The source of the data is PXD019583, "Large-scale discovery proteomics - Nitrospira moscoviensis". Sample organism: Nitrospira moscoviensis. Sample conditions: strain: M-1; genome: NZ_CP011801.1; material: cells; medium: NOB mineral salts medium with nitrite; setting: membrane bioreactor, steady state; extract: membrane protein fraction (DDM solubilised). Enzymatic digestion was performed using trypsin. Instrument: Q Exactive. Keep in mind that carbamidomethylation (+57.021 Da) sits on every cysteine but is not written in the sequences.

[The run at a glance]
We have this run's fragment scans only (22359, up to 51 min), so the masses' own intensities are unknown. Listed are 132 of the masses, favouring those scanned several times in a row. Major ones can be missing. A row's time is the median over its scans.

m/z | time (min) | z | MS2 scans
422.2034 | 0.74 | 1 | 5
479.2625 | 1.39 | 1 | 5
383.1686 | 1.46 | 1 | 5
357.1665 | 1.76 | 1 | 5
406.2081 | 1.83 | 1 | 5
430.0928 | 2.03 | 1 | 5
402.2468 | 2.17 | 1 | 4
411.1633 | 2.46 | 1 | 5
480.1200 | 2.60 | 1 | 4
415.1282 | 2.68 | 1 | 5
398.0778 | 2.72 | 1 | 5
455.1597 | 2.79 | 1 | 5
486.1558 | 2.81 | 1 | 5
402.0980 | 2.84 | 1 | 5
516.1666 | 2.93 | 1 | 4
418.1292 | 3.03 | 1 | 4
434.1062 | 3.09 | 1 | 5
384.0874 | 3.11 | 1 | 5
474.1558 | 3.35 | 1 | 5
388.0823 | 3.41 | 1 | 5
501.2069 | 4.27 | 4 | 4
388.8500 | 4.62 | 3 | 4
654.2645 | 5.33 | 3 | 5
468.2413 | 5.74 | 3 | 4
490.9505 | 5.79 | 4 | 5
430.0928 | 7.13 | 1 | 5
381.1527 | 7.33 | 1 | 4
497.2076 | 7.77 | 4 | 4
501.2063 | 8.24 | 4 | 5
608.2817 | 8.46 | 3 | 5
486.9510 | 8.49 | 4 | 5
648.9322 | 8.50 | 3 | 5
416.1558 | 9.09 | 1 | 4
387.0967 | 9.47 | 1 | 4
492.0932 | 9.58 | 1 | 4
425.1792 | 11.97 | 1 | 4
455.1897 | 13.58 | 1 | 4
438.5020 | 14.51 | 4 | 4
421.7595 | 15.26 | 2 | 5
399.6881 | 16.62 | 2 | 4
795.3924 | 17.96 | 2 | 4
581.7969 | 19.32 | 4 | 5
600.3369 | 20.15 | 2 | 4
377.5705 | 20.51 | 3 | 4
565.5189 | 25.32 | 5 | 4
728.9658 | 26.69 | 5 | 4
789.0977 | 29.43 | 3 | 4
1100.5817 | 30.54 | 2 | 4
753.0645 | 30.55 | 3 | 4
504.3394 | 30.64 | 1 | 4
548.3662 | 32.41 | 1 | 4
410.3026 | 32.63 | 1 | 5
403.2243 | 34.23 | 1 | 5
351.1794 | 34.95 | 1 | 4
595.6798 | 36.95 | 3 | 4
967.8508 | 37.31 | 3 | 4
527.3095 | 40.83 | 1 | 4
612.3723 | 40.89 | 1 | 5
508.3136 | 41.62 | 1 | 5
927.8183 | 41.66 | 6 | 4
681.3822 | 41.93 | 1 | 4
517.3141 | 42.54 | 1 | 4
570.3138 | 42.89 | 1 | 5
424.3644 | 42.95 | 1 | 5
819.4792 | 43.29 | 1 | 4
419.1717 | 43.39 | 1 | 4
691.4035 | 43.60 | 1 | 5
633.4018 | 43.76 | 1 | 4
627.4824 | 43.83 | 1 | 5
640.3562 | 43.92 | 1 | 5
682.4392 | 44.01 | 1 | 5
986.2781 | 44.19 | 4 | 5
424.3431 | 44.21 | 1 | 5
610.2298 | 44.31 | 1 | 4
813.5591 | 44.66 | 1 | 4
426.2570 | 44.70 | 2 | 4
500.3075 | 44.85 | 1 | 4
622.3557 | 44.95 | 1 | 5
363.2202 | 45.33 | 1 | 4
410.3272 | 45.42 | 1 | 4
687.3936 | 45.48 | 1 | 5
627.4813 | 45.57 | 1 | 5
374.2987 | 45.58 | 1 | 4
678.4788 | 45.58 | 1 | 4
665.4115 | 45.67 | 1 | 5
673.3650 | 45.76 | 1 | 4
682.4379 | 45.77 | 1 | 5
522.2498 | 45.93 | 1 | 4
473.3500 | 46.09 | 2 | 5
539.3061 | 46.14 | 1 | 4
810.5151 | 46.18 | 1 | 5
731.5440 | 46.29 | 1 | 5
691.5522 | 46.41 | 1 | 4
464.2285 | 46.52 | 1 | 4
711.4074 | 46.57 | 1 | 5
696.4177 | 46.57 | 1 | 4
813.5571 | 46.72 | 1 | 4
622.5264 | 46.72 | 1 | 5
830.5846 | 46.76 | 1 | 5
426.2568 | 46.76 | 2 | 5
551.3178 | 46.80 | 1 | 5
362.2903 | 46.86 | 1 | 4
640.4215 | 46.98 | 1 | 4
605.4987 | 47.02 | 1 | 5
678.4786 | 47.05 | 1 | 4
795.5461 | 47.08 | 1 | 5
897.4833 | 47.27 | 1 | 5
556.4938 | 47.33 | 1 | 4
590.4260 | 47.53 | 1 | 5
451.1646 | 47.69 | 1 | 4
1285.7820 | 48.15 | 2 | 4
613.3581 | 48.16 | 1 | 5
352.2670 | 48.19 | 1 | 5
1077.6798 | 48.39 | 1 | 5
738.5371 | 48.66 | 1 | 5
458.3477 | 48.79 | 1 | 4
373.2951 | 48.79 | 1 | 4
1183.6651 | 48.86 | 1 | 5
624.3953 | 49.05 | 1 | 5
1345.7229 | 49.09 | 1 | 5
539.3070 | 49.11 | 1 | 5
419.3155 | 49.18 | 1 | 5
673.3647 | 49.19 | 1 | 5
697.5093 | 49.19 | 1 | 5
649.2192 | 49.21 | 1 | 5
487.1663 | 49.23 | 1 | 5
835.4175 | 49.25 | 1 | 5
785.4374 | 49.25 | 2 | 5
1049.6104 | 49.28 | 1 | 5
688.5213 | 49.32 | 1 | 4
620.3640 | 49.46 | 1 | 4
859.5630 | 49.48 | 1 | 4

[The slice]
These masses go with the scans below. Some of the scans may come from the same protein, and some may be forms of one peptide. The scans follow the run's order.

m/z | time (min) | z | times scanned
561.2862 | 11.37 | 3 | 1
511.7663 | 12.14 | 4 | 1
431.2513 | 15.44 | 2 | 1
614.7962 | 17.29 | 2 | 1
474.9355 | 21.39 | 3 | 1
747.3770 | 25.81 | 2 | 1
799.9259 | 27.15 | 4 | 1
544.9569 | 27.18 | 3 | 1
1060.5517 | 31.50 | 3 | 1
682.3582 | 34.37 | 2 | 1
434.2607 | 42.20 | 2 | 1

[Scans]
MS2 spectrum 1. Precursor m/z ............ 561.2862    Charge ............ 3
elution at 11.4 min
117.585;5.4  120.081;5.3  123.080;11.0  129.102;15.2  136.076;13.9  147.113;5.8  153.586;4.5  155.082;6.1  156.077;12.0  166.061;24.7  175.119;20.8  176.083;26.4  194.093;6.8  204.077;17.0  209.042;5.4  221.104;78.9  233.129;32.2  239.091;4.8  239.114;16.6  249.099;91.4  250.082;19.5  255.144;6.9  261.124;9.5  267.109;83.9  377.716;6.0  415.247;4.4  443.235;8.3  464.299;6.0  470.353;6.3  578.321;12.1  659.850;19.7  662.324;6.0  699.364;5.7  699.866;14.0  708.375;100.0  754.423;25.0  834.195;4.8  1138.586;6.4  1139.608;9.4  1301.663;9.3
Fragment matches: 175.119 (y1); 443.235 (y5); 754.423 (y8); 377.716 (y8 2+); 578.321 (y12 2+); 659.850 (y13 2+); 708.375 (y14 2+); 267.109 (b2); 255.144 (y2-NH3); 1301.663 (y13-NH3); 699.364 (y14-H2O 2+); 699.866 (y14-NH3 2+); 249.099 (b2-H2O); 239.114 (a2); 155.082 (int GP); 233.129 (int PY-CO); 261.124 (int PY); 662.324 (int PYGTSR); 136.076 (immonium Y)
Top hit: EHPYGTSRPTIGGGPR - highly likely

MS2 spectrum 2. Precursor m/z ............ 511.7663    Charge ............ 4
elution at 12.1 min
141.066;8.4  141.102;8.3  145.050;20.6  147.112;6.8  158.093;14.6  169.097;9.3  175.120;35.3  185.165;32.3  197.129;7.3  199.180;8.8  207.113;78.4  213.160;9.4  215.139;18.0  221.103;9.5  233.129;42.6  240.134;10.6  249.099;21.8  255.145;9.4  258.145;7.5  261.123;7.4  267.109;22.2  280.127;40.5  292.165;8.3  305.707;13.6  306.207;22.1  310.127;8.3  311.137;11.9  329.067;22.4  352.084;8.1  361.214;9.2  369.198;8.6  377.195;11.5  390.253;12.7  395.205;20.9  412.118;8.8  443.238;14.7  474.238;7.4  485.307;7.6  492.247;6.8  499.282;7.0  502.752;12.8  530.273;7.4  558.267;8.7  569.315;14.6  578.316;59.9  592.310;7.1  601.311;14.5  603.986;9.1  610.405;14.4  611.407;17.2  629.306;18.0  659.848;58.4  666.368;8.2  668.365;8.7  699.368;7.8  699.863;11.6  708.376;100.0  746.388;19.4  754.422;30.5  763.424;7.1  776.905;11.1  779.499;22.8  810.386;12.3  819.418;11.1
Compared with scan 1, this peptide measures about 362.20 Da heavier. The peaks in common include that scan's y1, y5, y8, y12 2+, y13 2+ and y14 2+. Moved by the same mass: scan 1's b2 to 629.306 (b5 here).
Fragment matches: 175.120 (y1); 443.238 (y5); 754.422 (y8); 499.282 (y10 2+); 578.316 (y12 2+); 659.848 (y13 2+); 708.376 (y14 2+); 776.905 (y15 2+); 603.986 (y17 3+); 492.247 (b4); 629.306 (b5); 158.093 (y1-NH3); 255.145 (y2-NH3); 369.198 (y8-NH3 2+); 569.315 (y12-H2O 2+); 699.368 (y14-H2O 2+); 699.863 (y14-NH3 2+); 474.238 (b4-H2O); 207.113 (a2); 601.311 (a5); 197.129 (int TI-H2O); 215.139 (int TI); 233.129 (int PY-CO); 240.134 (int KE-H2O); 249.099 (int EH-H2O); 258.145 (int KE); 261.123 (int PY); 267.109 (int EH); 292.165 (int YK); 377.195 (int KEH-H2O); 395.205 (int KEH); 558.267 (int YKEH)
Top hit: AYKEHPYGTSRPTIGGGPR - almost certain

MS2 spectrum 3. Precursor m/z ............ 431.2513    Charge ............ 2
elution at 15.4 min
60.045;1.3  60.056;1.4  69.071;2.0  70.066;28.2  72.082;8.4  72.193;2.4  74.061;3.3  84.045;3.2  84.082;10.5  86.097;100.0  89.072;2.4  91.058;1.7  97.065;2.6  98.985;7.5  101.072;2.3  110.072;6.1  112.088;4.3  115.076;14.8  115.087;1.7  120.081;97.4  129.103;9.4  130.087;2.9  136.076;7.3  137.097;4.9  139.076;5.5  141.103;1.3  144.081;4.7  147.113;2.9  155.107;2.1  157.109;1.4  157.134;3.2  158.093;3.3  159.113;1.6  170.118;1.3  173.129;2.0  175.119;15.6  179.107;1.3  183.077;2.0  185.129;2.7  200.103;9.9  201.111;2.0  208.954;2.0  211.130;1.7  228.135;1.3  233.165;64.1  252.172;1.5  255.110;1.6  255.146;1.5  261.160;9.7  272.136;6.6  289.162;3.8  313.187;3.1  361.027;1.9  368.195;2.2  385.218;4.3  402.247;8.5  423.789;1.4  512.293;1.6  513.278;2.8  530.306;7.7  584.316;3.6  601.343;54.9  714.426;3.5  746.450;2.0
Fragment matches: 175.119 (y1); 289.162 (y2); 402.247 (y3); 530.306 (y4); 601.343 (y5); 714.426 (y6); 261.160 (b2); 157.109 (y1-H2O); 158.093 (y1-NH3); 272.136 (y2-NH3); 385.218 (y3-NH3); 512.293 (y4-H2O); 513.278 (y4-NH3); 584.316 (y5-NH3); 233.165 (a2); 157.134 (int IA-CO); 185.129 (int IA); 200.103 (int AQ); 228.135 (int LN); 313.187 (int IAQ); 84.045 (immonium Q-NH3); 86.097 (immonium L/I); 101.072 (immonium Q); 112.088 (immonium R-NH3); 120.081 (immonium F)
Top hit: FIAQLNR - almost certain

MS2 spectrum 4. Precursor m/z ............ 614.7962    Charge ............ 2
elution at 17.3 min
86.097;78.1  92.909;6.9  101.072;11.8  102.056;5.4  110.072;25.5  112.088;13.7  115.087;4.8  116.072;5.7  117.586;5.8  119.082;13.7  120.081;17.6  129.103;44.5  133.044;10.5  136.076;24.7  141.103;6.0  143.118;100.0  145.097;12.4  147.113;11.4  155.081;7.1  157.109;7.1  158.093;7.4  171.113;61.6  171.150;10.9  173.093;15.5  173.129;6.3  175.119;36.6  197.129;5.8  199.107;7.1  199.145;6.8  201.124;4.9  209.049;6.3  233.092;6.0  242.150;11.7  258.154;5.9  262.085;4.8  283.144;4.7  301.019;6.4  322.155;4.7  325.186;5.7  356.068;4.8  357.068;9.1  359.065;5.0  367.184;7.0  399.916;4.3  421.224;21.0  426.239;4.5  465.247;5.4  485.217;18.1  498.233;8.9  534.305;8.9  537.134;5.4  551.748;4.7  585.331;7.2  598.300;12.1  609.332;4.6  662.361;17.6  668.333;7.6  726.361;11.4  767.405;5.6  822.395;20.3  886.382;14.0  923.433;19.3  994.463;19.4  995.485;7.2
Fragment matches: 175.119 (y1); 322.155 (y2); 485.217 (y3); 598.300 (y4); 726.361 (y5); 171.113 (b2); 242.150 (b3); 157.109 (y1-H2O); 158.093 (y1-NH3); 258.154 (y2-CH4SO); 534.305 (y4-CH4SO); 662.361 (y5-CH4SO); 822.395 (y6-CH4SO); 325.186 (b4-H2O); 143.118 (a2); 145.097 (int AT-CO); 155.081 (int AT-H2O); 173.093 (int AT); 262.085 (int TC); 86.097 (immonium L/I); 101.072 (immonium Q); 112.088 (immonium R-NH3); 133.044 (immonium C(cam)); 136.076 (immonium Y)
Top hit: GIATCQLYM[Oxidation]R - almost certain

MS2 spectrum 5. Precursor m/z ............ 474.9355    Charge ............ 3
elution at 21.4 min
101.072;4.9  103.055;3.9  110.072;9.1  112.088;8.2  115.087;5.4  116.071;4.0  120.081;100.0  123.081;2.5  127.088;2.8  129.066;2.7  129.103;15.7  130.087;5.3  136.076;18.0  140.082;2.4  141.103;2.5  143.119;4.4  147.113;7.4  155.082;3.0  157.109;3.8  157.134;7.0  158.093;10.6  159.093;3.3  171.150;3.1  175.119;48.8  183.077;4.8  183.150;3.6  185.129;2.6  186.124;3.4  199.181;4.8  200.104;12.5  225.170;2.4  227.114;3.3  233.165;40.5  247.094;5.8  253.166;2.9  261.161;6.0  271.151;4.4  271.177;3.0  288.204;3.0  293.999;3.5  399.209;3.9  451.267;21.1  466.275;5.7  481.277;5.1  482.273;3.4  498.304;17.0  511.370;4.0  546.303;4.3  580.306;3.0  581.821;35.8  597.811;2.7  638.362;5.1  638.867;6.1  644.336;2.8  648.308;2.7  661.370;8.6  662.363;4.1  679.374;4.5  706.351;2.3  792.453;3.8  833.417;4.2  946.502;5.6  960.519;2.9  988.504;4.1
Fragment matches: 175.119 (y1); 288.204 (y2); 451.267 (y3); 580.306 (y4); 482.273 (y7 2+); 546.303 (y8 2+); 581.821 (y9 2+); 638.362 (y10 2+); 261.161 (b2); 157.109 (y1-H2O); 158.093 (y1-NH3); 271.177 (y2-NH3); 233.165 (a2); 157.134 (int IA-CO); 185.129 (int IA); 200.104 (int AQ); 271.151 (int NR); 101.072 (immonium Q); 112.088 (immonium R-NH3); 120.081 (immonium F); 136.076 (immonium Y); 638.867 (y10 2+ M+1)
Top hit: FIAQLNREYLR - almost certain

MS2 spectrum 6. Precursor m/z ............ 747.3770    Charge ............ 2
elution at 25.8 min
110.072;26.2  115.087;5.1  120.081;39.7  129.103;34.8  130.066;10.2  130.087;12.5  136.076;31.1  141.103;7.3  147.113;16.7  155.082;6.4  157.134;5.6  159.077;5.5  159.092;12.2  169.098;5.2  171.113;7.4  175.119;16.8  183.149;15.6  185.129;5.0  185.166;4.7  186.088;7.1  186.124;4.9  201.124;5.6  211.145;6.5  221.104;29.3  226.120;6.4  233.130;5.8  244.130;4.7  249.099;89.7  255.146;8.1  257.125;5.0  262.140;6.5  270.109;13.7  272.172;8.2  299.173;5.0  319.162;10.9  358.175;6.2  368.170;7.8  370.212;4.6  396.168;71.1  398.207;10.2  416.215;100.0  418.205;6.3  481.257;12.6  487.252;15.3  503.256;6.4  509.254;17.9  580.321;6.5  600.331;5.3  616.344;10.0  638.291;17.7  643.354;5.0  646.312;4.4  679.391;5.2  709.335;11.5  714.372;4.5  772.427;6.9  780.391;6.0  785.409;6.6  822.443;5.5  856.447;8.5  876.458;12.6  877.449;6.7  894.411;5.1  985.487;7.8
Fragment matches: 147.113 (y1); 262.140 (y2); 319.162 (y3); 416.215 (y4); 487.252 (y5); 600.331 (y6); 714.372 (y7); 785.409 (y8); 856.447 (y9); 985.487 (y10); 249.099 (b2); 396.168 (b3); 509.254 (b4); 638.291 (b5); 709.335 (b6); 894.411 (b8); 129.103 (y1-H2O); 130.087 (y1-NH3); 244.130 (y2-H2O); 398.207 (y4-H2O); 221.104 (a2); 368.170 (a3); 481.257 (a4); 141.103 (int AP-CO); 155.082 (int PG); 157.134 (int LA-CO); 169.098 (int AP); 185.129 (int LA); 186.088 (int AN); 226.120 (int APG); 257.125 (int AAN); 270.109 (int PGD); 299.173 (int ANL); 370.212 (int AANL); 110.072 (immonium H); 120.081 (immonium F)
Top hit: [Gln->pyro-Glu]-QHFLEAANLAPGDK - almost certain

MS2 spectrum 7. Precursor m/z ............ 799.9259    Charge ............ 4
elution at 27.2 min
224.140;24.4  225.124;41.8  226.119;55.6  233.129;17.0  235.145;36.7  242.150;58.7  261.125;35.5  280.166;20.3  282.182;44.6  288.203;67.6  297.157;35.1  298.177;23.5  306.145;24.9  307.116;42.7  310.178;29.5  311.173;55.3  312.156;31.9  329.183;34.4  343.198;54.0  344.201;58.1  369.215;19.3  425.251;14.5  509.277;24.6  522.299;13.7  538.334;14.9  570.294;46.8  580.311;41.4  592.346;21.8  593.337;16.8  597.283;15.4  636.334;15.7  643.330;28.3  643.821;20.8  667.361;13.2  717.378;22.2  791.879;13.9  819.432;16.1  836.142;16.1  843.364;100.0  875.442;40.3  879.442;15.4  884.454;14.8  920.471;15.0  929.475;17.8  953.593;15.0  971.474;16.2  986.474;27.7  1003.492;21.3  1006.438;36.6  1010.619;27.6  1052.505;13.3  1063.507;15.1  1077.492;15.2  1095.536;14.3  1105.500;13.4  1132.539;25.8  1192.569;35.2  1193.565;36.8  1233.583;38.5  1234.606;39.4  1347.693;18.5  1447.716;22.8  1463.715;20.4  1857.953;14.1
Fragment matches: 509.277 (y4); 580.311 (y5); 717.378 (y6); 875.442 (y8); 1003.492 (y9); 1132.539 (y10); 1233.583 (y11); 1447.716 (y13); 242.150 (b2); 329.183 (b3); 986.474 (y9-NH3); 920.471 (y17-NH3 2+); 224.140 (b2-H2O); 225.124 (b2-NH3); 311.173 (b3-H2O); 312.156 (b3-NH3); 522.299 (b5-NH3); 592.346 (b6-H2O); 593.337 (b6-NH3); 1095.536 (b11-H2O); 280.166 (int LSP-H2O); 282.182 (int PLA); 297.157 (int PQA); 298.177 (int LSP); 369.215 (int SPLA); 425.251 (int KPQA)
Top hit: QLSPLALM[Oxidation]EGGVKPQAITLTEQGTHAYQAK - highly likely

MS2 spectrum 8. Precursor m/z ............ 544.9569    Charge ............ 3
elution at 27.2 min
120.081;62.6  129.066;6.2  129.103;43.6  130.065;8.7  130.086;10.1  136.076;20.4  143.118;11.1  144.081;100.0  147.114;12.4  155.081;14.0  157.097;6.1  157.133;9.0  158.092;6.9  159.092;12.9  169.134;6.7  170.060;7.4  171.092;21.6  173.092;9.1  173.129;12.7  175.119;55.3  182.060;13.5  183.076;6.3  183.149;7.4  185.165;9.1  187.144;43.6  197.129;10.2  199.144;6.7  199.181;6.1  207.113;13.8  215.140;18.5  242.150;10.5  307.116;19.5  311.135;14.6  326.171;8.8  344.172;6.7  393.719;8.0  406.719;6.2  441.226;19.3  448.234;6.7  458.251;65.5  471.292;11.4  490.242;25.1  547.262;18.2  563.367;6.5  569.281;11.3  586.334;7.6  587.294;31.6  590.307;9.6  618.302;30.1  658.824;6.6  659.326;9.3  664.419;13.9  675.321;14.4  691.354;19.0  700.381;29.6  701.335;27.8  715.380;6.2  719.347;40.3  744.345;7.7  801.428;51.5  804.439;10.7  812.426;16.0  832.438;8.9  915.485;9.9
Fragment matches: 175.119 (y1); 458.251 (y3); 587.294 (y4); 700.381 (y5); 801.428 (y6); 490.242 (b4); 547.262 (b5); 618.302 (b6); 719.347 (b7); 832.438 (b8); 158.092 (y1-NH3); 344.172 (y2-NH3); 441.226 (y3-NH3); 569.281 (y4-H2O); 144.081 (b2-NH3 2+); 701.335 (b7-H2O); 590.307 (a6); 691.354 (a7); 804.439 (a8); 129.066 (int GA); 155.081 (int AT-H2O); 173.092 (int AT); 187.144 (int TI-CO); 197.129 (int TI-H2O); 215.140 (int TI); 120.081 (immonium F); 159.092 (immonium W)
Top hit: RFADGATITIEPWR - almost certain

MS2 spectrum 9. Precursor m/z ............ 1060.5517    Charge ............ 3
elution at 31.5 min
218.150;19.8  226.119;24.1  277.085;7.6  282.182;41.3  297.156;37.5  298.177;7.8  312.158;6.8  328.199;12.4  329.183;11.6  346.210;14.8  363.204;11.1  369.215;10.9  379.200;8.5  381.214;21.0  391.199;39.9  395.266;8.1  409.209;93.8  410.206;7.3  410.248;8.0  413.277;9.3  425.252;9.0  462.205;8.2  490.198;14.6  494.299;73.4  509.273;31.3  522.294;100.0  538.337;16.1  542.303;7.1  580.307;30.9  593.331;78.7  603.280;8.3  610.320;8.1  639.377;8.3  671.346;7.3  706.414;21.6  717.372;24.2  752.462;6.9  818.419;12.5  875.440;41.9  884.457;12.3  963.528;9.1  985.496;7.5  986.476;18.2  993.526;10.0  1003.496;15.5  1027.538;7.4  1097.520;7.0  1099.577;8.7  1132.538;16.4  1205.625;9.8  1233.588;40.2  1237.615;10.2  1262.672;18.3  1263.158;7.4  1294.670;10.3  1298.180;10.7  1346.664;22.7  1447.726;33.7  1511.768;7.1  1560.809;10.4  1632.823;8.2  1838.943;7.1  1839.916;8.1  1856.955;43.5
Relative to scan 7, this peptide measures about 17.04 Da lighter. Recurring here: scan 7's y4, y5, y6, y8, y9, y10, y11 and y13.
Fragment matches: 218.150 (y2); 346.210 (y3); 509.273 (y4); 580.307 (y5); 717.372 (y6); 818.419 (y7); 875.440 (y8); 1003.496 (y9); 1132.538 (y10); 1233.588 (y11); 1346.664 (y12); 1447.726 (y13); 1560.809 (y14); 1856.955 (y17); 1099.577 (y21 2+); 1237.615 (y23 2+); 312.158 (b3); 409.209 (b4); 522.294 (b5); 593.331 (b6); 706.414 (b7); 328.199 (y3-H2O); 329.183 (y3-NH3); 985.496 (y9-H2O); 986.476 (y9-NH3); 1838.943 (y17-H2O); 1839.916 (y17-NH3); 1205.625 (y23-CH4SO 2+); 391.199 (b4-H2O); 381.214 (a4); 494.299 (a5); 226.119 (int PQ); 277.085 (int M[Oxidation]E); 282.182 (int PLA); 297.156 (int PQA); 298.177 (int LSP); 369.215 (int SPLA); 395.266 (int PLAL); 425.252 (int KPQA); 542.303 (int PLALM[Oxidation]); 671.346 (int PLALM[Oxidation]E)
Top hit: [Gln->pyro-Glu]-QLSPLALM[Oxidation]EGGVKPQAITLTEQGTHAYQAK - almost certain

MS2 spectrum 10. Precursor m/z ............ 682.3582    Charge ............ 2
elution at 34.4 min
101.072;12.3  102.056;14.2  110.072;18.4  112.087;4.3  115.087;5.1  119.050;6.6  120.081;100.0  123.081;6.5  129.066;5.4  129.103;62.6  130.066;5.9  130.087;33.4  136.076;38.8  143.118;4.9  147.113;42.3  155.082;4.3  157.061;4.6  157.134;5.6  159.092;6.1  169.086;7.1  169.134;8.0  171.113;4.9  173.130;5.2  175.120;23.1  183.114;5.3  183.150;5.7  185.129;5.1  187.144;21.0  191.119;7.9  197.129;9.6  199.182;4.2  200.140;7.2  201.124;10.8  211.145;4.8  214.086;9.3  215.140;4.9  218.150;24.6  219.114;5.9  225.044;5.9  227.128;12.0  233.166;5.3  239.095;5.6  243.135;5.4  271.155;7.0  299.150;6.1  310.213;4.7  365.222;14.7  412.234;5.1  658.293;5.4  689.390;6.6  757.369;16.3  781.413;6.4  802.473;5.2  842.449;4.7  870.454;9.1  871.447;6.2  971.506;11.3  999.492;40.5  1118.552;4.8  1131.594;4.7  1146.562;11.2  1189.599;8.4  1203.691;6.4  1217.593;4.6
Fragment matches: 147.113 (y1); 218.150 (y2); 365.222 (y3); 658.293 (b5); 757.369 (b6); 870.454 (b7); 999.492 (b8); 1146.562 (b9); 1217.593 (b10); 129.103 (y1-H2O); 130.087 (y1-NH3); 200.140 (y2-H2O); 201.124 (y2-NH3); 689.390 (y6-NH3); 971.506 (a8); 1189.599 (a10); 191.119 (int FA-CO); 215.140 (int LE-CO); 219.114 (int FA); 243.135 (int LE); 102.056 (immonium E); 112.087 (immonium R-NH3); 120.081 (immonium F)
Top hit: [Formyl]-MNVREVLEFAK - more likely than not

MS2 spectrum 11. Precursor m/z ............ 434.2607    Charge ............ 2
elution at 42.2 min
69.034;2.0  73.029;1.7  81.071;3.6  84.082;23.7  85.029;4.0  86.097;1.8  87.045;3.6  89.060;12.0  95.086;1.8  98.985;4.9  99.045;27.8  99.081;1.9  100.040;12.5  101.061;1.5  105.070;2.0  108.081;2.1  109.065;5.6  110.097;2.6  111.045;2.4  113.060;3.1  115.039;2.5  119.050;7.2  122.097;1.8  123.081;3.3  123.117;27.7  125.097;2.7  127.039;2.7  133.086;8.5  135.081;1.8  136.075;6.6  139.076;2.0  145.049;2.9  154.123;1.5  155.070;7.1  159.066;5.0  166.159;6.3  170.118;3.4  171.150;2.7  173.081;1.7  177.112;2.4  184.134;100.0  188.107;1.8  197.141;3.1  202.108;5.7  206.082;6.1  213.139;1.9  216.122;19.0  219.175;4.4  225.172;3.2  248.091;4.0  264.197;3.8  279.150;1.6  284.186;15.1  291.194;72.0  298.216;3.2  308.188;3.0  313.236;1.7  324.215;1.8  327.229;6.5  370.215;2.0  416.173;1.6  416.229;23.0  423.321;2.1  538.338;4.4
Fragment matches: none made
Top hit: unidentified

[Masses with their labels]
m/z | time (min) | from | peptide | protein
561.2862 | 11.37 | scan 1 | EHPYGTSRPTIGGGPR | Uncharacterized protein (A0A0K2GAA6)
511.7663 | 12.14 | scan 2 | AYKEHPYGTSRPTIGGGPR | Uncharacterized protein (A0A0K2GAA6)
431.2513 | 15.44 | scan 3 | FIAQLNR | sdhB
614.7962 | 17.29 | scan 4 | GIATCQLYM[Oxidation]R | sdhB
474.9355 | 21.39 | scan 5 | FIAQLNREYLR | sdhB
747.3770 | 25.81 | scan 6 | [Gln->pyro-Glu]-QHFLEAANLAPGDK | Uncharacterized protein (A0A0K2GAA6)
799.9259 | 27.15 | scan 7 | QLSPLALM[Oxidation]EGGVKPQAITLTEQGTHAYQAK | Uncharacterized protein (A0A0K2GAA6)
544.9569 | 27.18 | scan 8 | RFADGATITIEPWR | sdhB
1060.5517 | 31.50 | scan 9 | [Gln->pyro-Glu]-QLSPLALM[Oxidation]EGGVKPQAITLTEQGTHAYQAK | Uncharacterized protein (A0A0K2GAA6)
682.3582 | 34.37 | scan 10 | [Formyl]-MNVREVLEFAK (uncertain) | glnA, if the peptide is right
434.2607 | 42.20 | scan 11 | no label | -

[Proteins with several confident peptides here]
- Scans 1, 2, 6, 7 and 9: 4 peptides of Uncharacterized protein (NITMOv2_1456, A0A0K2GAA6). These scans cover residues 27-56, 97-110 and 129-147 of its 147 residues.
- Scans 3, 4, 5 and 8: 4 peptides of Succinate dehydrogenase/fumarate reductase, Fe-S protein subunit (sdhB, A0A0K2GJ86). These scans cover residues 80-103 and 232-242 of its 262 residues.